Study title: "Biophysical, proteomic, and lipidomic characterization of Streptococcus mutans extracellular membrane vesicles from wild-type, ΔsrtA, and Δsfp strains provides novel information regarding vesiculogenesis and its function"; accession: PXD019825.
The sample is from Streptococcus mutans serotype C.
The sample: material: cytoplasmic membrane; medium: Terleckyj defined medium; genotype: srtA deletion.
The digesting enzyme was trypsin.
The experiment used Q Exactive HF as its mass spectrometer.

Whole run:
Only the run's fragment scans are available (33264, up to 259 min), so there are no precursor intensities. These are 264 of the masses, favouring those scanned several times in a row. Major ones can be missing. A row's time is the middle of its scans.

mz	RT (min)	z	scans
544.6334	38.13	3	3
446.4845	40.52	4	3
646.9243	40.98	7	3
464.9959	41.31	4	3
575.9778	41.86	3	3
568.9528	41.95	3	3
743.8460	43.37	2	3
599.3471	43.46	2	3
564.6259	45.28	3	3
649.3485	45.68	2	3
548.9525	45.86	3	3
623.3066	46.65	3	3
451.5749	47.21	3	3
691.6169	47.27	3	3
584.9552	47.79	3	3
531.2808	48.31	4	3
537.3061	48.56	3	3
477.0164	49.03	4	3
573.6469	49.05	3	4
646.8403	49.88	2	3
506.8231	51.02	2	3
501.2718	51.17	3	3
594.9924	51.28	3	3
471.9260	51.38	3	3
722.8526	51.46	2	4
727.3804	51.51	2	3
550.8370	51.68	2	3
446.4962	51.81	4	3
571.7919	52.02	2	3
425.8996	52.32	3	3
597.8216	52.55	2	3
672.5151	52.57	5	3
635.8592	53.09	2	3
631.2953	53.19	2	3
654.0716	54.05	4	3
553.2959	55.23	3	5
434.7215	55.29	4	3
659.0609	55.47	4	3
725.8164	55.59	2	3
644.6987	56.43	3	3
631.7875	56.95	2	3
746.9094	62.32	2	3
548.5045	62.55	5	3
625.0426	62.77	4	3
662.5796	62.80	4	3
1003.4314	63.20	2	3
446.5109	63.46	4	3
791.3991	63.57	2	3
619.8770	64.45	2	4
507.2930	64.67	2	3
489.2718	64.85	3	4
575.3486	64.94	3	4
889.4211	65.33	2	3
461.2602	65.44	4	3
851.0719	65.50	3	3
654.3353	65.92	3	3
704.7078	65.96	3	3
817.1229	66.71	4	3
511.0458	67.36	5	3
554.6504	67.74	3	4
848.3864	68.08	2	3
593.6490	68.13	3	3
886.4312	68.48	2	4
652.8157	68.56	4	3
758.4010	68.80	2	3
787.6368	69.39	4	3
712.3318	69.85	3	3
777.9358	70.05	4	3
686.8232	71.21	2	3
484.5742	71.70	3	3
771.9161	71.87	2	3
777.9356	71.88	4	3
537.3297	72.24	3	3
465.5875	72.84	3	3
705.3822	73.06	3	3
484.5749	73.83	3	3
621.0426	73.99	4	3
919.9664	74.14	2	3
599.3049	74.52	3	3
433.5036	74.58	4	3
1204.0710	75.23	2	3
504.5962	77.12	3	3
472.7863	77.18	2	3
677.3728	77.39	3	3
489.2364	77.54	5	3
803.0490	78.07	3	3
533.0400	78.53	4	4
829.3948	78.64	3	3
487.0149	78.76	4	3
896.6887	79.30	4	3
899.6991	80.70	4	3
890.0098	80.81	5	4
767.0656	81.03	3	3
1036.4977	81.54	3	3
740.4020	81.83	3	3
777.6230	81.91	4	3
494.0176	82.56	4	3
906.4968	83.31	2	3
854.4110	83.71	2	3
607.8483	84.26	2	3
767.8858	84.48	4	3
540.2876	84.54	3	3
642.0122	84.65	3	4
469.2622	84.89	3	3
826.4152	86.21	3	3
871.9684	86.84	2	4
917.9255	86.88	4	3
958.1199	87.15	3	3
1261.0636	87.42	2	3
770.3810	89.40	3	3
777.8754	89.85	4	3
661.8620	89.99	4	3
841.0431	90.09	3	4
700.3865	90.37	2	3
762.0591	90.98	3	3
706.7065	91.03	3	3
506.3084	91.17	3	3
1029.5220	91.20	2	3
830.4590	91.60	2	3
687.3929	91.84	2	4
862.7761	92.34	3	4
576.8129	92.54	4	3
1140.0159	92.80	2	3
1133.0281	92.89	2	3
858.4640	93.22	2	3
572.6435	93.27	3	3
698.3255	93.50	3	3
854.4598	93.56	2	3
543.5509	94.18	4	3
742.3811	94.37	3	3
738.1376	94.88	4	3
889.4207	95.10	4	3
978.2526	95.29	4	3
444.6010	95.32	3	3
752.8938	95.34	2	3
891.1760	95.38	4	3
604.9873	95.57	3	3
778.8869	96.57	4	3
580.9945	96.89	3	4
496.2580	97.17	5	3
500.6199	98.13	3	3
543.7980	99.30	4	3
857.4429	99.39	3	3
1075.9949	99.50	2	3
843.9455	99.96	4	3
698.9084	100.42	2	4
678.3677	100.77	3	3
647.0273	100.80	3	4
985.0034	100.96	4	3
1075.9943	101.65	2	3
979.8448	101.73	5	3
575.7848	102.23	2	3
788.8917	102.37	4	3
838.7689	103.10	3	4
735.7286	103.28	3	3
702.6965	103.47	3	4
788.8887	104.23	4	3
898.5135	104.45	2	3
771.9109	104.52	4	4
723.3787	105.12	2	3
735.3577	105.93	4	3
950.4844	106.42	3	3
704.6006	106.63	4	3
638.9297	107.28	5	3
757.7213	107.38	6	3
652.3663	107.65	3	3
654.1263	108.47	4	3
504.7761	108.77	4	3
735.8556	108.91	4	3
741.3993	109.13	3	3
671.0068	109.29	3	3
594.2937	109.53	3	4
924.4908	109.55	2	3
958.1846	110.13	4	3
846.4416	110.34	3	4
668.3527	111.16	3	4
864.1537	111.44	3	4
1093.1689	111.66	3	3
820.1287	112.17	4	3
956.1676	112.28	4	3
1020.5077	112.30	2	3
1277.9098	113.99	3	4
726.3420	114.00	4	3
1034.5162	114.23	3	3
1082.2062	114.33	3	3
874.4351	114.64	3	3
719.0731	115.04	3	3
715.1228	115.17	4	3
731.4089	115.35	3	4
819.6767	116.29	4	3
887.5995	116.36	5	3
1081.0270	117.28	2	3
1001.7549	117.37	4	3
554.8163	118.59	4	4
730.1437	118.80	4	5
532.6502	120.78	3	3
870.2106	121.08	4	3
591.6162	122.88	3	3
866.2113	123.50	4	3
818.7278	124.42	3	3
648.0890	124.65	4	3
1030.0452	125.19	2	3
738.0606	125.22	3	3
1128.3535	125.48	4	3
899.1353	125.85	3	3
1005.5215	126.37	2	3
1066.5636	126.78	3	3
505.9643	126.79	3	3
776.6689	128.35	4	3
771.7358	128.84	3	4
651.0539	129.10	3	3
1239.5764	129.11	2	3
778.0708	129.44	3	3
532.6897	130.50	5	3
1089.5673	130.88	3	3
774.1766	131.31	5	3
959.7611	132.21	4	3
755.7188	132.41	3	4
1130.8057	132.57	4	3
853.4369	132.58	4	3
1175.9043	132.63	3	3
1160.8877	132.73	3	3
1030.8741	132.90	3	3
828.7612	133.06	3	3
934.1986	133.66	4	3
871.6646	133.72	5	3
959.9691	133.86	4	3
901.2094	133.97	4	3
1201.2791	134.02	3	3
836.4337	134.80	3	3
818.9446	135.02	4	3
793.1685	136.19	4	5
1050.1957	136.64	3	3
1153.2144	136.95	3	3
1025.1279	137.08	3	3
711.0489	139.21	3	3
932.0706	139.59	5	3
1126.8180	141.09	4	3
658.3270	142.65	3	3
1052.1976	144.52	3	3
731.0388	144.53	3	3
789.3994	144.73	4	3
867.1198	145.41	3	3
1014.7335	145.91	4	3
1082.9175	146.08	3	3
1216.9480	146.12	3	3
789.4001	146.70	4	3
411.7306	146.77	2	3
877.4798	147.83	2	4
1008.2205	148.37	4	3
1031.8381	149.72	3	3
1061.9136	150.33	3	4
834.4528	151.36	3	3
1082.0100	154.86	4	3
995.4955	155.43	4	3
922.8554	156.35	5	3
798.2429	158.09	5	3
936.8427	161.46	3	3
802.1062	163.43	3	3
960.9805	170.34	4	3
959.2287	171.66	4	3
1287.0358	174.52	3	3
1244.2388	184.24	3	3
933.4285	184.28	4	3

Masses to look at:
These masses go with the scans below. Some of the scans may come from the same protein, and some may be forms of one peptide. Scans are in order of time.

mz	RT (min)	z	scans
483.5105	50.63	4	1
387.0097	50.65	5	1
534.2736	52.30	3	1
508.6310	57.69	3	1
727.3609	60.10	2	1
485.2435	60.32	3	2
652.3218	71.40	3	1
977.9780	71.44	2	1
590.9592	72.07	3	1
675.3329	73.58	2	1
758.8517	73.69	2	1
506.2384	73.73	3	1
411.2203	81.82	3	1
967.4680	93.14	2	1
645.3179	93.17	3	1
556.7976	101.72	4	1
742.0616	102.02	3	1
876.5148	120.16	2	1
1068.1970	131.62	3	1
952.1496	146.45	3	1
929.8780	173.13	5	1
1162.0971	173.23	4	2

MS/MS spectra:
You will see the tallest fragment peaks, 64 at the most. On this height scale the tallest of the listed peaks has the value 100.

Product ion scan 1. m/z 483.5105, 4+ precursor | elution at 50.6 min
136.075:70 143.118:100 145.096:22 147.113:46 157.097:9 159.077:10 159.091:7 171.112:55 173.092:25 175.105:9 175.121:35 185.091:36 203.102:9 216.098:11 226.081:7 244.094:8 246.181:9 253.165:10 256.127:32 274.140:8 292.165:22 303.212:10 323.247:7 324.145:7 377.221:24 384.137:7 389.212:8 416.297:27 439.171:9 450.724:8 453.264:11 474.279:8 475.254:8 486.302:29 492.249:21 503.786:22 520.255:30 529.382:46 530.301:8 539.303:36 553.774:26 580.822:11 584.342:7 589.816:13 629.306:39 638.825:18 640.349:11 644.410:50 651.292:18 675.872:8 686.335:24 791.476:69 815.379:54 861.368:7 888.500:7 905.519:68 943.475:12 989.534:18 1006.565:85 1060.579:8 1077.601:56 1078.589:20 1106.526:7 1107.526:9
Top hit: LKVNEAGIYKWHDMVK, probability 0.99
Protein: Glutamate--tRNA ligase (gltX, Q8DVX9)
Labelled peaks:
136.075 70 Y immonium
143.118 100 ?
145.096 22 ?
147.113 46 y1
157.097 9 ?
159.077 10 ?
159.091 7 W immonium
171.112 55 ?
173.092 25 ?
175.105 9 ?
175.121 35 ?
185.091 36 ?
203.102 9 ?
216.098 11 ?
226.081 7 ?
244.094 8 ?
246.181 9 y2
253.165 10 ?
256.127 32 ?
274.140 8 ?
292.165 22 ?
303.212 10 ?
323.247 7 b3-18
324.145 7 ?
377.221 24 y3
384.137 7 ?
389.212 8 ?
416.297 27 ?
439.171 9 int(WHD)
450.724 8 ?
453.264 11 ?
474.279 8 ?
475.254 8 ?
486.302 29 ?
492.249 21 y4
503.786 22 ?
520.255 30 ?
529.382 46 ?
530.301 8 ?
539.303 36 ?
553.774 26 y8(2+)
580.822 11 ?
584.342 7 b5
589.816 13 ?
629.306 39 y5
638.825 18 y10(2+)
640.349 11 ?
644.410 50 ?
651.292 18 ?
675.872 8 ?
686.335 24 ?
791.476 69 ?
815.379 54 y6
861.368 7 ?
888.500 7 ?
905.519 68 ?
943.475 12 y7
989.534 18 ?
1006.565 85 ?
1060.579 8 ?
1077.601 56 ?
1078.589 20 ?
1106.526 7 y8
1107.526 9 y8 13C
Further peaks fit a co-eluting peptide: VATTATNFDILKR [z=3] - b2 171.112, y2 303.212, y3 416.297, y4 529.382, y5 644.410, y6 791.476, y7 905.519, y8 1006.565, y9 1077.601

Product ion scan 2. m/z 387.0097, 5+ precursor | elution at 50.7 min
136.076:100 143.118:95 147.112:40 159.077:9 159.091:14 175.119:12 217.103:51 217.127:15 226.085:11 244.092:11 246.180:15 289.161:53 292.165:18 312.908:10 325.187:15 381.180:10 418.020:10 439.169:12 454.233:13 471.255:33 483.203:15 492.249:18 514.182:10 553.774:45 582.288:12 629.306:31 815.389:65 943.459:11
Same neutral mass as scan 1, at another charge and at about the same time. The peaks in common include scan 1's y1, y2, y4, y5, y6 and y8(2+).
Top hit: LKVNEAGIYKWHDMVK, probability 0.90
Protein: Glutamate--tRNA ligase (gltX, Q8DVX9)
Labelled peaks:
136.076 100 Y immonium
143.118 95 ?
147.112 40 y1
159.077 9 ?
159.091 14 W immonium
175.119 12 ?
217.103 51 ?
217.127 15 ?
226.085 11 ?
244.092 11 int(NE)
246.180 15 y2
289.161 53 ?
292.165 18 int(YK)
312.908 10 ?
325.187 15 ?
381.180 10 ?
418.020 10 ?
439.169 12 int(WHD)
454.233 13 ?
471.255 33 int(KVNE)
483.203 15 int(HDMV)
492.249 18 y4
514.182 10 ?
553.774 45 y8(2+)
582.288 12 ?
629.306 31 y5
815.389 65 y6
943.459 11 ?

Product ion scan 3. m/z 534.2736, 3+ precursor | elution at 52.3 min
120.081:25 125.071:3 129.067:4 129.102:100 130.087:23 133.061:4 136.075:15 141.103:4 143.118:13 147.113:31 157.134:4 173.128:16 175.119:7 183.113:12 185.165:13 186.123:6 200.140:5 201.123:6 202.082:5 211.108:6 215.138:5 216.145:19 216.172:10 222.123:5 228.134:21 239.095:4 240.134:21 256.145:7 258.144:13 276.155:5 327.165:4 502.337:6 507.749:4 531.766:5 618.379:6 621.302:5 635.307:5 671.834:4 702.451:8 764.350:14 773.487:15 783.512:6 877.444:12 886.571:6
Top hit: EKSIQHLEDMLEK via the M+1 peak, probability 0.99
Protein: Glutamate--tRNA ligase (gltX, Q8DVX9)
Labelled peaks:
120.081 25 ?
125.071 3 ?
129.067 4 ?
129.102 100 y1-18
130.087 23 y1-17
133.061 4 ?
136.075 15 ?
141.103 4 ?
143.118 13 ?
147.113 31 y1
157.134 4 ?
173.128 16 ?
175.119 7 ?
183.113 12 ?
185.165 13 ?
186.123 6 ?
200.140 5 ?
201.123 6 ?
202.082 5 ?
211.108 6 ?
215.138 5 ?
216.145 19 ?
216.172 10 ?
222.123 5 ?
228.134 21 ?
239.095 4 ?
240.134 21 b2-18
256.145 7 ?
258.144 13 b2
276.155 5 y2
327.165 4 b3-18
502.337 6 ?
507.749 4 y8(2+)
531.766 5 b9-18(2+)
618.379 6 ?
621.302 5 ?
635.307 5 y5
671.834 4 y11(2+)
702.451 8 ?
764.350 14 y6
773.487 15 ?
783.512 6 ?
877.444 12 ?
886.571 6 ?

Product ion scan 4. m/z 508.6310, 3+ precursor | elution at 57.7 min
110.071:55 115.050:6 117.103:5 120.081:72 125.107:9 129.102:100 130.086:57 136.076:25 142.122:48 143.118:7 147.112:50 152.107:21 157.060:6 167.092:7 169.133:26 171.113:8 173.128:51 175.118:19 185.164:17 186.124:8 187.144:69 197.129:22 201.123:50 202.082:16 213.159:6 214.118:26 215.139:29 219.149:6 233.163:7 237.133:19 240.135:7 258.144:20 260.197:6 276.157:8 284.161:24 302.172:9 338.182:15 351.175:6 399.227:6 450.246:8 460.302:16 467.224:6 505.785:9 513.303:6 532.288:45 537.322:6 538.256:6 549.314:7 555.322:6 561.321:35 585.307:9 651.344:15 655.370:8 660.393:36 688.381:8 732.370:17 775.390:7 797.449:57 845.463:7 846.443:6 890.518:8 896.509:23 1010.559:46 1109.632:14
Top hit: LTSLVNVHVATLEK, probability 0.99
Protein: DNA mismatch repair protein MutS (mutS, Q8DRW8)
Labelled peaks:
110.071 55 H immonium
115.050 6 ?
117.103 5 ?
120.081 72 ?
125.107 9 ?
129.102 100 y1-18
130.086 57 y1-17
136.076 25 ?
142.122 48 ?
143.118 7 int(VA-28)
147.112 50 y1
152.107 21 ?
157.060 6 ?
167.092 7 ?
169.133 26 ?
171.113 8 int(VA)
173.128 51 int(SL-28)
175.118 19 ?
185.164 17 int(LV-28)
186.124 8 int(VN-28)
187.144 69 a2
197.129 22 b2-18
201.123 50 int(SL)
202.082 16 ?
213.159 6 int(LV)
214.118 26 int(VN)
215.139 29 b2
219.149 6 ?
233.163 7 ?
237.133 19 y4-17(2+)
240.135 7 ?
258.144 20 y2-18
260.197 6 ?
276.157 8 y2
284.161 24 b3-18
302.172 9 b3
338.182 15 ?
351.175 6 int(NVH)
399.227 6 y7(2+)
450.246 8 int(VNVH)
460.302 16 ?
467.224 6 ?
505.785 9 y9(2+)
513.303 6 ?
532.288 45 ?
537.322 6 ?
538.256 6 ?
549.314 7 ?
555.322 6 y10(2+)
561.321 35 y5
585.307 9 ?
651.344 15 ?
655.370 8 y12(2+)
660.393 36 y6
688.381 8 ?
732.370 17 ?
775.390 7 ?
797.449 57 y7
845.463 7 ?
846.443 6 ?
890.518 8 ?
896.509 23 y8
1010.559 46 y9
1109.632 14 y10

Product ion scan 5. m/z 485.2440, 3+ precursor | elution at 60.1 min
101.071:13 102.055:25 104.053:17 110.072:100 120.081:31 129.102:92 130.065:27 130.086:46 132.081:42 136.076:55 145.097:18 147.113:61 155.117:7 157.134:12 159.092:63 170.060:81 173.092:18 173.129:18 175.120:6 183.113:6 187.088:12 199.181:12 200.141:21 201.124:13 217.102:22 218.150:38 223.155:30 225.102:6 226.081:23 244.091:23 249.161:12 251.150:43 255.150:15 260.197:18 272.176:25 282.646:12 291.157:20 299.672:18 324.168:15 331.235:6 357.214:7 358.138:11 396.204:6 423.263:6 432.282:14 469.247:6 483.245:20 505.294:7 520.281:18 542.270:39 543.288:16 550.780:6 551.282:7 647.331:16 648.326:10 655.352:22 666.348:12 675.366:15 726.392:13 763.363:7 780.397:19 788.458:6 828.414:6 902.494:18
Top hit: KLDWMNNEYIK, probability 0.99
Protein: Glutamate--tRNA ligase (gltX, Q8DVX9)
Labelled peaks:
101.071 13 ?
102.055 25 E immonium
104.053 17 M immonium
110.072 100 ?
120.081 31 ?
129.102 92 y1-18
130.065 27 ?
130.086 46 y1-17
132.081 42 ?
136.076 55 Y immonium
145.097 18 ?
147.113 61 y1
155.117 7 ?
157.134 12 ?
159.092 63 W immonium
170.060 81 ?
173.092 18 ?
173.129 18 ?
175.120 6 ?
183.113 6 ?
187.088 12 ?
199.181 12 ?
200.141 21 ?
201.124 13 ?
217.102 22 ?
218.150 38 ?
223.155 30 ?
225.102 6 ?
226.081 23 ?
244.091 23 ?
249.161 12 ?
251.150 43 ?
255.150 15 ?
260.197 18 y2
272.176 25 ?
282.646 12 ?
291.157 20 ?
299.672 18 ?
324.168 15 ?
331.235 6 ?
357.214 7 b3
358.138 11 int(NNE)
396.204 6 ?
423.263 6 y3
432.282 14 ?
469.247 6 ?
483.245 20 ?
505.294 7 ?
520.281 18 ?
542.270 39 ?
543.288 16 b4
550.780 6 ?
551.282 7 ?
647.331 16 ?
648.326 10 y5-18
655.352 22 ?
666.348 12 y5
675.366 15 ?
726.392 13 ?
763.363 7 y6-17
780.397 19 y6
788.458 6 ?
828.414 6 ?
902.494 18 ?

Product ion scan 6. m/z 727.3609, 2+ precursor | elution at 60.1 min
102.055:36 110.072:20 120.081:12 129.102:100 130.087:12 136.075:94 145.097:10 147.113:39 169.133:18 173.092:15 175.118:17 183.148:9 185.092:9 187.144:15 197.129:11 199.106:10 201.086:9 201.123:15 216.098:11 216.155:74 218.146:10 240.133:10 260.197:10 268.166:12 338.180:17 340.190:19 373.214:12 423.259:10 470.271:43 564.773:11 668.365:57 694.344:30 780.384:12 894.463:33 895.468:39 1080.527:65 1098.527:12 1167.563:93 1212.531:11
The same neutral mass as scan 5, at another charge and at about the same time. Recurring here: scan 5's y1, y2, y3 and y6.
Top hit: KLDWMNNEYIK, probability 0.99
Protein: Glutamate--tRNA ligase (gltX, Q8DVX9)
Labelled peaks:
102.055 36 E immonium
110.072 20 ?
120.081 12 ?
129.102 100 y1-18
130.087 12 y1-17
136.075 94 Y immonium
145.097 10 ?
147.113 39 y1
169.133 18 ?
173.092 15 ?
175.118 17 ?
183.148 9 ?
185.092 9 ?
187.144 15 ?
197.129 11 ?
199.106 10 ?
201.086 9 ?
201.123 15 ?
216.098 11 ?
216.155 74 ?
218.146 10 ?
240.133 10 ?
260.197 10 y2
268.166 12 ?
338.180 17 ?
340.190 19 b3-17
373.214 12 ?
423.259 10 y3
470.271 43 ?
564.773 11 ?
668.365 57 ?
694.344 30 ?
780.384 12 y6
894.463 33 ?
895.468 39 ?
1080.527 65 ?
1098.527 12 ?
1167.563 93 ?
1212.531 11 y9

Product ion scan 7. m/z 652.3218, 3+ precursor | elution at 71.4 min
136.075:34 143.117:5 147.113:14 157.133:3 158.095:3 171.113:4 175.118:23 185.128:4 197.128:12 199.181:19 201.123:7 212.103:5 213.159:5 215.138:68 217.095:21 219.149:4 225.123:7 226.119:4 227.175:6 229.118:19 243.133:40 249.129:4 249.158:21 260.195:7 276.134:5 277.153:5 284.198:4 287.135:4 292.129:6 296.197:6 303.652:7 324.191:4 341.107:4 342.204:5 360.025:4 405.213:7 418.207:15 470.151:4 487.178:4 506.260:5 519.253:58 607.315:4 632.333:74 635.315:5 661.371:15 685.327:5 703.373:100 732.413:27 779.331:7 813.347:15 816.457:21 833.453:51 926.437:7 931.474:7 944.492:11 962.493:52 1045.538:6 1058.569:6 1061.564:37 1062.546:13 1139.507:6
Top hit: LYQTFQENDLALTNER, probability 0.99
Protein: NAD(P)H-dependent oxidoreductase (IGS65_000725, A0AAX1K3V7)
Labelled peaks:
136.075 34 Y immonium
143.117 5 ?
147.113 14 ?
157.133 3 int(LA-28)
158.095 3 y1-17
171.113 4 ?
175.118 23 y1
185.128 4 int(LA)
197.128 12 int(LT-18)
199.181 19 ?
201.123 7 int(DL-28)
212.103 5 ?
213.159 5 ?
215.138 68 int(LT)
217.095 21 ?
219.149 4 ?
225.123 7 ?
226.119 4 ?
227.175 6 ?
229.118 19 int(DL)
243.133 40 ?
249.129 4 ?
249.158 21 a2
260.195 7 ?
276.134 5 int(FQ)
277.153 5 b2
284.198 4 ?
287.135 4 y2-17
292.129 6 int(YQ)
296.197 6 ?
303.652 7 ?
324.191 4 ?
341.107 4 ?
342.204 5 ?
360.025 4 ?
405.213 7 b3
418.207 15 y3
470.151 4 ?
487.178 4 int(QEND)
506.260 5 b4
519.253 58 y4
607.315 4 ?
632.333 74 y5
635.315 5 b5-18
661.371 15 ?
685.327 5 ?
703.373 100 y6
732.413 27 ?
779.331 7 ?
813.347 15 ?
816.457 21 y7
833.453 51 ?
926.437 7 ?
931.474 7 y8
944.492 11 ?
962.493 52 ?
1045.538 6 y9
1058.569 6 ?
1061.564 37 ?
1062.546 13 ?
1139.507 6 b9

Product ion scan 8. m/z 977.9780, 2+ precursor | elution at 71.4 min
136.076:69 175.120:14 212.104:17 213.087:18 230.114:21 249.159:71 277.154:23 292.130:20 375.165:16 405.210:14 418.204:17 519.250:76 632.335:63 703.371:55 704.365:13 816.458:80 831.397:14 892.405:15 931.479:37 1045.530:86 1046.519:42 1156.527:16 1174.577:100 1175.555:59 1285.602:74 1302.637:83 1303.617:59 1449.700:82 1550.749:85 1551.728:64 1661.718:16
The same neutral mass as scan 7, at another charge and at about the same time. Shared peaks include that scan's y1, y3, y4, y5, y6, y7, y8 and y9.
Top hit: LYQTFQENDLALTNER, probability 0.99
Protein: NAD(P)H-dependent oxidoreductase (IGS65_000725, A0AAX1K3V7)
Labelled peaks:
136.076 69 Y immonium
175.120 14 y1
212.104 17 int(QT-18)
213.087 18 ?
230.114 21 int(QT)
249.159 71 a2
277.154 23 b2
292.130 20 int(YQ)
375.165 16 ?
405.210 14 b3
418.204 17 y3
519.250 76 y4
632.335 63 y5
703.371 55 y6
704.365 13 ?
816.458 80 y7
831.397 14 y14-17(2+)
892.405 15 b7-18
931.479 37 y8
1045.530 86 y9
1046.519 42 ?
1156.527 16 ?
1174.577 100 y10
1175.555 59 ?
1285.602 74 y11-17
1302.637 83 y11
1303.617 59 ?
1449.700 82 y12
1550.749 85 y13
1551.728 64 ?
1661.718 16 ?

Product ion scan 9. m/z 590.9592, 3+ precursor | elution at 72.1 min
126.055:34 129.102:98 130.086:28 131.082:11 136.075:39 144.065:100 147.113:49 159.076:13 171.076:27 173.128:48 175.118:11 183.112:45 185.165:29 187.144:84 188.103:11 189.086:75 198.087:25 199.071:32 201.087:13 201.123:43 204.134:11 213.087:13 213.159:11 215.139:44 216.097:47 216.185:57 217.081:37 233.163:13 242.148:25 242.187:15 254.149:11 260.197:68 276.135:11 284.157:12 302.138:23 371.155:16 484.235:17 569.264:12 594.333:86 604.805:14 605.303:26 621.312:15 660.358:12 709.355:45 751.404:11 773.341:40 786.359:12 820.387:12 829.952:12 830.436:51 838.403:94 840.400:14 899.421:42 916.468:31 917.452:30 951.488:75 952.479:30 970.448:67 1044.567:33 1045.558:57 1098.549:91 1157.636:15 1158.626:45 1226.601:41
Top hit: DTNTLQFIEDYRQK, probability 0.99
Protein: Glutamate--tRNA ligase (gltX, Q8DVX9)
Labelled peaks:
126.055 34 ?
129.102 98 y1-18
130.086 28 y1-17
131.082 11 ?
136.075 39 Y immonium
144.065 100 ?
147.113 49 y1
159.076 13 ?
171.076 27 ?
173.128 48 ?
175.118 11 ?
183.112 45 ?
185.165 29 ?
187.144 84 ?
188.103 11 ?
189.086 75 a2
198.087 25 ?
199.071 32 b2-18
201.087 13 ?
201.123 43 ?
204.134 11 ?
213.087 13 ?
213.159 11 ?
215.139 44 ?
216.097 47 ?
216.185 57 ?
217.081 37 b2
233.163 13 ?
242.148 25 ?
242.187 15 ?
254.149 11 ?
260.197 68 ?
276.135 11 ?
284.157 12 ?
302.138 23 ?
371.155 16 ?
484.235 17 ?
569.264 12 ?
594.333 86 y4
604.805 14 y9-18(2+)
605.303 26 y9-17(2+)
621.312 15 ?
660.358 12 ?
709.355 45 y5
751.404 11 ?
773.341 40 ?
786.359 12 ?
820.387 12 b7
829.952 12 ?
830.436 51 ?
838.403 94 y6
840.400 14 ?
899.421 42 ?
916.468 31 ?
917.452 30 ?
951.488 75 y7
952.479 30 ?
970.448 67 ?
1044.567 33 ?
1045.558 57 ?
1098.549 91 y8
1157.636 15 ?
1158.626 45 ?
1226.601 41 y9

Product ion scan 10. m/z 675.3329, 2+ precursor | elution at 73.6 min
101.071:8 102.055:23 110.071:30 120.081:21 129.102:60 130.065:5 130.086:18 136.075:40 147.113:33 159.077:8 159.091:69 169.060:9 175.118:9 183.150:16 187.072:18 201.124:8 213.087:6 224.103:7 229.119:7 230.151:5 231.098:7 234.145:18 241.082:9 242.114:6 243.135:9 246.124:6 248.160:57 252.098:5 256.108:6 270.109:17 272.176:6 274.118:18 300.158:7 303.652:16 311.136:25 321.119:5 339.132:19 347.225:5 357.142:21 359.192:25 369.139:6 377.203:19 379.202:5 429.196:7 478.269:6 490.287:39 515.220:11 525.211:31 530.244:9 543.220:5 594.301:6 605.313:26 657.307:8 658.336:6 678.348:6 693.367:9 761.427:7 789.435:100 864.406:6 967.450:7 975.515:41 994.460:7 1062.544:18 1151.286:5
Top hit: EGTSWIADIETK, probability 0.99
Protein: DNA mismatch repair protein MutS (mutS, Q8DRW8)
Labelled peaks:
101.071 8 ?
102.055 23 a1
110.071 30 ?
120.081 21 ?
129.102 60 y1-18
130.065 5 ?
130.086 18 y1-17
136.075 40 ?
147.113 33 y1
159.077 8 a2
159.091 69 W immonium
169.060 9 b2-18
175.118 9 ?
183.150 16 ?
187.072 18 b2
201.124 8 int(DI-28)
213.087 6 int(ET-18)
224.103 7 ?
229.119 7 int(DI)
230.151 5 y2-18
231.098 7 int(ET)
234.145 18 ?
241.082 9 ?
242.114 6 ?
243.135 9 int(IE)
246.124 6 int(SW-28)
248.160 57 y2
252.098 5 ?
256.108 6 int(SW-18)
270.109 17 b3-18
272.176 6 ?
274.118 18 int(SW)
300.158 7 ?
303.652 16 ?
311.136 25 ?
321.119 5 ?
339.132 19 ?
347.225 5 ?
357.142 21 b4-18
359.192 25 y3-18
369.139 6 ?
377.203 19 y3
379.202 5 ?
429.196 7 int(ADIE)
478.269 6 ?
490.287 39 y4
515.220 11 ?
525.211 31 ?
530.244 9 ?
543.220 5 b5-18
594.301 6 ?
605.313 26 y5
657.307 8 ?
658.336 6 y6-18
678.348 6 ?
693.367 9 ?
761.427 7 ?
789.435 100 y7
864.406 6 ?
967.450 7 ?
975.515 41 y8
994.460 7 ?
1062.544 18 y9
1151.286 5 ?

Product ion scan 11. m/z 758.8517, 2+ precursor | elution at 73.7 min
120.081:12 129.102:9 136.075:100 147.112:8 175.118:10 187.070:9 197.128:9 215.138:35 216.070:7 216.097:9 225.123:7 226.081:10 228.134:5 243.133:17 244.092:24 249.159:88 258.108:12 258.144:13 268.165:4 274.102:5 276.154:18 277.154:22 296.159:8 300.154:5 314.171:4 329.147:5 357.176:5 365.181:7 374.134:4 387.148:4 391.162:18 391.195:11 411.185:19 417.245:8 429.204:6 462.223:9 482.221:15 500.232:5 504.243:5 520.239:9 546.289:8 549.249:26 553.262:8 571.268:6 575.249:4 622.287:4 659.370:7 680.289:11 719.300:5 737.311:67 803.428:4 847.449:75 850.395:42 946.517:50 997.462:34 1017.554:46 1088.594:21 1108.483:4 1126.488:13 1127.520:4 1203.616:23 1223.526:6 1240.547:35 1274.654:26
Top hit: YINEFLGMSADEK, probability 0.99
Protein: Glutamate--tRNA ligase (gltX, Q8DVX9)
Labelled peaks:
120.081 12 F immonium
129.102 9 y1-18
136.075 100 Y immonium
147.112 8 y1
175.118 10 ?
187.070 9 int(AD)
197.128 9 ?
215.138 35 ?
216.070 7 ?
216.097 9 int(NE-28)
225.123 7 ?
226.081 10 int(NE-18)
228.134 5 int(IN)
243.133 17 ?
244.092 24 int(NE)
249.159 88 a2
258.108 12 ?
258.144 13 y2-18
268.165 4 ?
274.102 5 int(SAD)
276.154 18 y2
277.154 22 b2
296.159 8 ?
300.154 5 ?
314.171 4 ?
329.147 5 ?
357.176 5 int(INE)
365.181 7 ?
374.134 4 ?
387.148 4 ?
391.162 18 int(NEF)
391.195 11 b3
411.185 19 ?
417.245 8 ?
429.204 6 ?
462.223 9 ?
482.221 15 ?
500.232 5 ?
504.243 5 int(INEF)
520.239 9 b4
546.289 8 ?
549.249 26 y5
553.262 8 ?
571.268 6 ?
575.249 4 ?
622.287 4 ?
659.370 7 ?
680.289 11 y6
719.300 5 y7-18
737.311 67 y7
803.428 4 ?
847.449 75 ?
850.395 42 y8
946.517 50 ?
997.462 34 y9
1017.554 46 ?
1088.594 21 ?
1108.483 4 ?
1126.488 13 ?
1127.520 4 ?
1203.616 23 ?
1223.526 6 b11-18
1240.547 35 y11
1274.654 26 ?
Further peaks fit a co-eluting peptide: ELADAAVSTIEIER [z=2] - y1 175.118, b2 243.133, b3 314.171, y3 417.245, b5 500.232, y4 546.289, b6 571.268, y5 659.370, y7 847.449, y8 946.517, y9 1017.554, y10 1088.594, y11 1203.616, y12 1274.654

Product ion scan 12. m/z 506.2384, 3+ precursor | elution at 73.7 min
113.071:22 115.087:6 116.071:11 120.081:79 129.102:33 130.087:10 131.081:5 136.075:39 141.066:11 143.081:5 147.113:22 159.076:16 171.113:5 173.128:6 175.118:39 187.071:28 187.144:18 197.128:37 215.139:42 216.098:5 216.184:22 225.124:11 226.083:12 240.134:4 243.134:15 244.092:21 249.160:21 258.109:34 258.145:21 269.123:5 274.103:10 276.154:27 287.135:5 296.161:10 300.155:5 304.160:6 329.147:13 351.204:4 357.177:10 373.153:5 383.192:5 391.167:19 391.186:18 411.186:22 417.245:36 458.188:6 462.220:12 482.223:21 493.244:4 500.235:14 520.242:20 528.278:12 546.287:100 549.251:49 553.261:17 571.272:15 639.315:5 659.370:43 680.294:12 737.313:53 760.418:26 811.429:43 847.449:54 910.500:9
The same neutral mass as scan 11, at another charge and at about the same time. Shared peaks include scan 11's b4, y1, y2, y5, y6 and y7.
Top hit: YINEFLGMSADEK, probability 0.99
Protein: Glutamate--tRNA ligase (gltX, Q8DVX9)
Labelled peaks:
113.071 22 ?
115.087 6 ?
116.071 11 ?
120.081 79 F immonium
129.102 33 y1-18
130.087 10 y1-17
131.081 5 ?
136.075 39 Y immonium
141.066 11 ?
143.081 5 ?
147.113 22 y1
159.076 16 ?
171.113 5 ?
173.128 6 ?
175.118 39 ?
187.071 28 ?
187.144 18 ?
197.128 37 ?
215.139 42 ?
216.098 5 ?
216.184 22 ?
225.124 11 ?
226.083 12 ?
240.134 4 ?
243.134 15 ?
244.092 21 ?
249.160 21 a2
258.109 34 ?
258.145 21 y2-18
269.123 5 ?
274.103 10 int(SAD)
276.154 27 y2
287.135 5 ?
296.161 10 ?
300.155 5 ?
304.160 6 ?
329.147 13 ?
351.204 4 ?
357.177 10 int(INE)
373.153 5 ?
383.192 5 ?
391.167 19 ?
391.186 18 y3
411.186 22 ?
417.245 36 ?
458.188 6 ?
462.220 12 y4
482.223 21 ?
493.244 4 ?
500.235 14 parent-18(3+)
520.242 20 b4
528.278 12 ?
546.287 100 ?
549.251 49 y5
553.261 17 ?
571.272 15 ?
639.315 5 ?
659.370 43 ?
680.294 12 y6
737.313 53 y7
760.418 26 ?
811.429 43 ?
847.449 54 ?
910.500 9 ?
Further peaks fit a co-eluting peptide: ELADAAVSTIEIER [z=3] - y1 175.118, b2 243.134, y2 304.160, y3 417.245, y4 546.287, b6 571.272, y5 659.370, y6 760.418, y7 847.449

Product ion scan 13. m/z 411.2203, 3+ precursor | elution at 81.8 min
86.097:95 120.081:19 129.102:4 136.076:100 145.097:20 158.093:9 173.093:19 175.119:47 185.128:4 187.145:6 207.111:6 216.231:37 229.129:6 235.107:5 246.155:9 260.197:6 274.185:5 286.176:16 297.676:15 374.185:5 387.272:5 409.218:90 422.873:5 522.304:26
Top hit: TALFNYLYAR, probability 0.99
Protein: Glutamate--tRNA ligase (gltX, Q8DVX9)
Labelled peaks:
86.097 95 L/I immonium
120.081 19 F immonium
129.102 4 ?
136.076 100 Y immonium
145.097 20 a2
158.093 9 y1-17
173.093 19 b2
175.119 47 y1
185.128 4 int(AL)
187.145 6 ?
207.111 6 int(YA-28)
216.231 37 ?
229.129 6 y2-17
235.107 5 int(YA)
246.155 9 y2
260.197 6 ?
274.185 5 ?
286.176 16 b3
297.676 15 ?
374.185 5 ?
387.272 5 ?
409.218 90 y3
422.873 5 ?
522.304 26 y4

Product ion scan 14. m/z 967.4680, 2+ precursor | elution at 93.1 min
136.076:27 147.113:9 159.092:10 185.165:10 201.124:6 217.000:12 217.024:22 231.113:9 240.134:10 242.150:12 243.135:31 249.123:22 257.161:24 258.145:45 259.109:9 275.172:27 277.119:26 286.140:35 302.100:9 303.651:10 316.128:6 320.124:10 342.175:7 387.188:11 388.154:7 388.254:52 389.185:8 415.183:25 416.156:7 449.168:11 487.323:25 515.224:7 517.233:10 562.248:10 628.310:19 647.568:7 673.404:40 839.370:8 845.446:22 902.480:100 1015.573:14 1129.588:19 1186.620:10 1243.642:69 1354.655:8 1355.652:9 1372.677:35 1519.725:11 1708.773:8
Top hit: GDIEFEGGNIGGDWVIQK, probability 0.99
Protein: Glutamate--tRNA ligase (gltX, Q8DVX9)
Labelled peaks:
136.076 27 ?
147.113 9 y1
159.092 10 W immonium
185.165 10 ?
201.124 6 ?
217.000 12 ?
217.024 22 ?
231.113 9 ?
240.134 10 ?
242.150 12 int(IQ)
243.135 31 int(IE)
249.123 22 int(EF-28)
257.161 24 y2-18
258.145 45 a3
259.109 9 int(EF-18)
275.172 27 y2
277.119 26 int(EF)
286.140 35 b3
302.100 9 ?
303.651 10 ?
316.128 6 ?
320.124 10 ?
342.175 7 int(GGNI)
387.188 11 a4
388.154 7 ?
388.254 52 y3
389.185 8 ?
415.183 25 b4
416.156 7 int(GGDW)
449.168 11 ?
487.323 25 y4
515.224 7 ?
517.233 10 ?
562.248 10 b5
628.310 19 ?
647.568 7 ?
673.404 40 y5
839.370 8 ?
845.446 22 y7
902.480 100 y8
1015.573 14 y9
1129.588 19 y10
1186.620 10 y11
1243.642 69 y12
1354.655 8 y13-18
1355.652 9 y13-17
1372.677 35 y13
1519.725 11 y14
1708.773 8 ?

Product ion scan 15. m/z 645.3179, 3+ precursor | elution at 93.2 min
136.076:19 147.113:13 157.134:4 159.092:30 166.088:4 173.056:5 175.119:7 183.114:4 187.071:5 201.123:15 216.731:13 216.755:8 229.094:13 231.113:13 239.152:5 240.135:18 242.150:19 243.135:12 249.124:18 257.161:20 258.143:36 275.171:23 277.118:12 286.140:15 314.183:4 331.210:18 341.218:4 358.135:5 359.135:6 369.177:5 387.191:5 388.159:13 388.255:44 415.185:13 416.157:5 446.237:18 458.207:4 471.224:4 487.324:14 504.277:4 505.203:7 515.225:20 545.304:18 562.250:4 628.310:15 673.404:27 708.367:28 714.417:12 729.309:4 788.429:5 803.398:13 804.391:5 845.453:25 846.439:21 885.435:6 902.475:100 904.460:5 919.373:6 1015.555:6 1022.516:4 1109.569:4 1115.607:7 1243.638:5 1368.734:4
The same neutral mass as scan 14, in a different charge state and at about the same time. Recurring here: scan 14's y2, y3, y4, y5, y7, y8, y9 and y12.
Top hit: GDIEFEGGNIGGDWVIQK, probability 0.90
Protein: Glutamate--tRNA ligase (gltX, Q8DVX9)
Labelled peaks:
136.076 19 ?
147.113 13 y1
157.134 4 ?
159.092 30 W immonium
166.088 4 ?
173.056 5 b2
175.119 7 ?
183.114 4 ?
187.071 5 int(EG)
201.123 15 ?
216.731 13 ?
216.755 8 ?
229.094 13 int(GGN)
231.113 13 ?
239.152 5 ?
240.135 18 ?
242.150 19 int(IQ)
243.135 12 int(IE)
249.124 18 int(EF-28)
257.161 20 y2-18
258.143 36 a3
275.171 23 y2
277.118 12 int(EF)
286.140 15 b3
314.183 4 ?
331.210 18 ?
341.218 4 int(VIQ)
358.135 5 int(EGGN)
359.135 6 int(GDW)
369.177 5 ?
387.191 5 a4
388.159 13 ?
388.255 44 y3
415.185 13 b4
416.157 5 int(GGDW)
446.237 18 ?
458.207 4 ?
471.224 4 ?
487.324 14 y4
504.277 4 ?
505.203 7 ?
515.225 20 ?
545.304 18 ?
562.250 4 b5
628.310 15 ?
673.404 27 y5
708.367 28 ?
714.417 12 ?
729.309 4 ?
788.429 5 y6
803.398 13 ?
804.391 5 ?
845.453 25 y7
846.439 21 ?
885.435 6 y8-17
902.475 100 y8
904.460 5 ?
919.373 6 b9
1015.555 6 y9
1022.516 4 ?
1109.569 4 ?
1115.607 7 ?
1243.638 5 y12
1368.734 4 ?

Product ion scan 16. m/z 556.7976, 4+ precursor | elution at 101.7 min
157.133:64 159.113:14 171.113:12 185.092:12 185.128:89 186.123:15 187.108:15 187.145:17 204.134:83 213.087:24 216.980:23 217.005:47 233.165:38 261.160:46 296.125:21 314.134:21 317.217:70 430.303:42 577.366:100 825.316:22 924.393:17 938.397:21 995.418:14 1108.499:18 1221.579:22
Top hit: IAVSGEMHGPELPDTIFLLGK, probability 0.90
Protein: Glutamate--tRNA ligase (gltX, Q8DVX9)
Labelled peaks:
157.133 64 a2
159.113 14 y3(2+)
171.113 12 int(AV)
185.092 12 int(PD-28)
185.128 89 b2
186.123 15 y2-18
187.108 15 y2-17
187.145 17 ?
204.134 83 y2
213.087 24 int(PD)
216.980 23 ?
217.005 47 ?
233.165 38 int(IF-28)
261.160 46 int(IF)
296.125 21 int(PDT-18)
314.134 21 int(PDT)
317.217 70 y3
430.303 42 y4
577.366 100 y5
825.316 22 ?
924.393 17 ?
938.397 21 ?
995.418 14 ?
1108.499 18 b11
1221.579 22 b12

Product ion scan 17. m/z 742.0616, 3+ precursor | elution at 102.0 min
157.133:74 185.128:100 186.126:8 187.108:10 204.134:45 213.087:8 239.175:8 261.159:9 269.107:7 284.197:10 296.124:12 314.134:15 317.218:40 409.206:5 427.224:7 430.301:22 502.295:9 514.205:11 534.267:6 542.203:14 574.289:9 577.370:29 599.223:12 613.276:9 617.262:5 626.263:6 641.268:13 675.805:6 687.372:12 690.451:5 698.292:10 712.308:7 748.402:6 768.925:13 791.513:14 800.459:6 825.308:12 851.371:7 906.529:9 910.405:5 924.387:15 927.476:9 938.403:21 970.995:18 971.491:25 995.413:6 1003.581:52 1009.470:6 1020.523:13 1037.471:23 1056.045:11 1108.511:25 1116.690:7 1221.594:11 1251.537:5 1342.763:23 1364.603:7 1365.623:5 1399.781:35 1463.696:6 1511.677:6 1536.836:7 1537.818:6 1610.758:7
The same neutral mass as scan 16, in a different charge state and at about the same time. The peaks in common include that scan's b2, b11, b12, y2, y3, y4 and y5.
Top hit: IAVSGEMHGPELPDTIFLLGK, probability 0.99
Protein: Glutamate--tRNA ligase (gltX, Q8DVX9)
Labelled peaks:
157.133 74 a2
185.128 100 b2
186.126 8 ?
187.108 10 y2-17
204.134 45 y2
213.087 8 int(PD)
239.175 8 ?
261.159 9 int(IF)
269.107 7 int(MH)
284.197 10 b3
296.124 12 int(PDT-18)
314.134 15 int(PDT)
317.218 40 y3
409.206 5 ?
427.224 7 ?
430.301 22 y4
502.295 9 y9(2+)
514.205 11 ?
534.267 6 ?
542.203 14 ?
574.289 9 int(PDTIF)
577.370 29 y5
599.223 12 ?
613.276 9 ?
617.262 5 ?
626.263 6 ?
641.268 13 ?
675.805 6 ?
687.372 12 int(PDTIFL)
690.451 5 y6
698.292 10 ?
712.308 7 ?
748.402 6 ?
768.925 13 y14(2+)
791.513 14 ?
800.459 6 ?
825.308 12 ?
851.371 7 ?
906.529 9 y8
910.405 5 ?
924.387 15 ?
927.476 9 y17(2+)
938.403 21 ?
970.995 18 y18(2+)
971.491 25 y18(2+) 13C
995.413 6 ?
1003.581 52 y9
1009.470 6 ?
1020.523 13 y19(2+)
1037.471 23 ?
1056.045 11 y20(2+)
1108.511 25 b11
1116.690 7 ?
1221.594 11 b12
1251.537 5 ?
1342.763 23 y12
1364.603 7 ?
1365.623 5 ?
1399.781 35 y13
1463.696 6 ?
1511.677 6 ?
1536.836 7 y14
1537.818 6 ?
1610.758 7 ?

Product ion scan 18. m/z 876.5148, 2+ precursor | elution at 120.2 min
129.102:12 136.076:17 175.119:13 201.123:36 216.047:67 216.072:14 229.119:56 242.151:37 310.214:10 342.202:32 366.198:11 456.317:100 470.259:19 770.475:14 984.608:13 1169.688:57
Top hit: DLLQLGQTLSQVPVIK, probability 0.90
Protein: DNA mismatch repair protein MutS (mutS, Q8DRW8)
Labelled peaks:
129.102 12 y1-18
136.076 17 ?
175.119 13 ?
201.123 36 a2
216.047 67 ?
216.072 14 ?
229.119 56 b2
242.151 37 int(LQ)
310.214 10 int(PVI)
342.202 32 b3
366.198 11 ?
456.317 100 y4
470.259 19 b4
770.475 14 y7
984.608 13 y9
1169.688 57 y11

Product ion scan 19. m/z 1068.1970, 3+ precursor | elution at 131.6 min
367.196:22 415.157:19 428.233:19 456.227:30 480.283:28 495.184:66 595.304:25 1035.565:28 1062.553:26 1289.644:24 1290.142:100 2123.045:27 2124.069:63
Top hit: NADNPIPMAGVPYHSAQQYIDVLIDLGYK, probability 0.90
Protein: DNA mismatch repair protein MutS (mutS, Q8DRW8)
Labelled peaks:
367.196 22 y3
415.157 19 b4
428.233 19 ?
456.227 30 int(PMAGV)
480.283 28 y4
495.184 66 b5-17
595.304 25 y5
1035.565 28 y9
1062.553 26 ?
1289.644 24 y23(2+)
1290.142 100 ?
2123.045 27 y18
2124.069 63 ?

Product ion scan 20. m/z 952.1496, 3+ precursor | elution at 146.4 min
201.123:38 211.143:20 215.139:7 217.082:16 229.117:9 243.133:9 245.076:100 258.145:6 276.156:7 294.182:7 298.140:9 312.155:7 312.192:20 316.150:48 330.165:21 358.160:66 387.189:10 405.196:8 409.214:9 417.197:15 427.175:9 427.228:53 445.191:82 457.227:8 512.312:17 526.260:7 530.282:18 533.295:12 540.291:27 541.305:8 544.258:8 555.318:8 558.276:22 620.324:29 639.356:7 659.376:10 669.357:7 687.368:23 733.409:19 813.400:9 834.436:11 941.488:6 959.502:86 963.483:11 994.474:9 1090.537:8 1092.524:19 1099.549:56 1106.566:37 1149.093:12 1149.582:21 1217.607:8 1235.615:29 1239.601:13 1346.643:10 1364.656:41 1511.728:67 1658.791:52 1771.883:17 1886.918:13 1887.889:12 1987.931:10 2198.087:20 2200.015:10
Top hit: SIDEIVPLTDLFFEEFPELSKEEK, probability 0.99
Protein: a variant or close relative of Glutamate--tRNA ligase (gltX, Q8DVX9)
Labelled peaks:
201.123 38 b2
211.143 20 int(PL)
215.139 7 int(LT)
217.082 16 int(TD)
229.117 9 int(ID)
243.133 9 int(EI)
245.076 100 int(DE)
258.145 6 y2-18
276.156 7 y2
294.182 7 int(PLT-18)
298.140 9 b3-18
312.155 7 int(LTD-18)
312.192 20 int(PLT)
316.150 48 b3
330.165 21 int(LTD)
358.160 66 int(IDE)
387.189 10 y3-18
405.196 8 y3
409.214 9 ?
417.197 15 a4
427.175 9 ?
427.228 53 ?
445.191 82 b4
457.227 8 int(DEIV)
512.312 17 ?
526.260 7 ?
530.282 18 a5
533.295 12 y4
540.291 27 ?
541.305 8 ?
544.258 8 ?
555.318 8 ?
558.276 22 b5
620.324 29 y5
639.356 7 ?
659.376 10 ?
669.357 7 ?
687.368 23 int(PLTDLF)
733.409 19 y6
813.400 9 ?
834.436 11 ?
941.488 6 y8-18
959.502 86 y8
963.483 11 ?
994.474 9 y16(2+)
1090.537 8 y18-18(2+)
1092.524 19 ?
1099.549 56 y18(2+)
1106.566 37 y9
1149.093 12 y19(2+)
1149.582 21 ?
1217.607 8 y10-18
1235.615 29 y10
1239.601 13 ?
1346.643 10 y11-18
1364.656 41 y11
1511.728 67 y12
1658.791 52 y13
1771.883 17 y14
1886.918 13 y15
1887.889 12 ?
1987.931 10 y16
2198.087 20 y18
2200.015 10 ?

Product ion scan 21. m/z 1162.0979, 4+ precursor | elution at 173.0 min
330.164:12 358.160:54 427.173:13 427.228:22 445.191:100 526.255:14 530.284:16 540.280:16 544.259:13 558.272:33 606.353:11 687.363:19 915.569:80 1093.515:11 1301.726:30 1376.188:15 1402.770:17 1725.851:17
Top hit: SIDEIVPLTDLFFEEFPELSKEEKEFMTGETVPIVLQAFK, probability 0.60
Protein: a variant or close relative of Glutamate--tRNA ligase (gltX, Q8DVX9), if the peptide is right
Labelled peaks:
330.164 12 int(LTD)
358.160 54 int(IDE)
427.173 13 b4-18
427.228 22 ?
445.191 100 b4
526.255 14 ?
530.284 16 ?
540.280 16 ?
544.259 13 ?
558.272 33 b5
606.353 11 y5
687.363 19 int(PLTDLF)
915.569 80 y8
1093.515 11 ?
1301.726 30 y12
1376.188 15 ?
1402.770 17 y13
1725.851 17 ?

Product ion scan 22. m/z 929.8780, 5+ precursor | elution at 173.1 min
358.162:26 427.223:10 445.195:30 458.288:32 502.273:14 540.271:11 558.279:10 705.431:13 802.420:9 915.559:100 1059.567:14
Top hit: SIDEIVPLTDLFFEEFPELSKEEKEFMTGETVPIVLQAFK, probability 0.60
Protein: a variant or close relative of Glutamate--tRNA ligase (gltX, Q8DVX9), if the peptide is right
Labelled peaks:
358.162 26 int(IDE)
427.223 10 int(PLTD)
445.195 30 b4
458.288 32 y8(2+)
502.273 14 ?
540.271 11 b5-18
558.279 10 b5
705.431 13 y6
802.420 9 ?
915.559 100 ?
1059.567 14 ?

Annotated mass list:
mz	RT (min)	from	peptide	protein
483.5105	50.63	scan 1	LKVNEAGIYKWHDMVK	gltX
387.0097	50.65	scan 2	LKVNEAGIYKWHDMVK	gltX
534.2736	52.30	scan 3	EKSIQHLEDMLEK via the M+1 peak	gltX
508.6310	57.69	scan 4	LTSLVNVHVATLEK	mutS
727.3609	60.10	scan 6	KLDWMNNEYIK	gltX
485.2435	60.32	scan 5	KLDWMNNEYIK	gltX
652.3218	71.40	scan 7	LYQTFQENDLALTNER	NAD(P)H-dependent oxidoreductase (A0AAX1K3V7)
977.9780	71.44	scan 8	LYQTFQENDLALTNER	NAD(P)H-dependent oxidoreductase (A0AAX1K3V7)
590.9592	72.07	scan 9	DTNTLQFIEDYRQK	gltX
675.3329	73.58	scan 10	EGTSWIADIETK	mutS
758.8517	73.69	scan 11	YINEFLGMSADEK	gltX
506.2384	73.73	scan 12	YINEFLGMSADEK	gltX
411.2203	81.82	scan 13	TALFNYLYAR	gltX
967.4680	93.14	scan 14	GDIEFEGGNIGGDWVIQK	gltX
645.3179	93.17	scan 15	GDIEFEGGNIGGDWVIQK	gltX
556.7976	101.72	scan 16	IAVSGEMHGPELPDTIFLLGK	gltX
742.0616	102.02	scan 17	IAVSGEMHGPELPDTIFLLGK	gltX
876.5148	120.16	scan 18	DLLQLGQTLSQVPVIK	mutS
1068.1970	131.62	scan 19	NADNPIPMAGVPYHSAQQYIDVLIDLGYK	mutS
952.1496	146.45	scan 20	SIDEIVPLTDLFFEEFPELSKEEK	a variant or close relative of gltX
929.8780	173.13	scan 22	SIDEIVPLTDLFFEEFPELSKEEKEFMTGETVPIVLQAFK (uncertain)	a variant or close relative of gltX, if the peptide is right
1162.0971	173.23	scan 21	SIDEIVPLTDLFFEEFPELSKEEKEFMTGETVPIVLQAFK (uncertain)	a variant or close relative of gltX, if the peptide is right

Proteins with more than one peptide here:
- Scans 1, 2, 3, 5, 6, 9, 11, 12, 13, 14, 15, 16, 17 and 20: 9 peptides of Glutamate--tRNA ligase (gltX, Q8DVX9) or of its close relatives. Scans 21 and 22 may belong here too.
- Scans 4, 10, 18 and 19: 4 peptides of DNA mismatch repair protein MutS (mutS, Q8DRW8). These scans cover residues 57-85, 351-366, 429-440 and 727-740 of its 849 residues.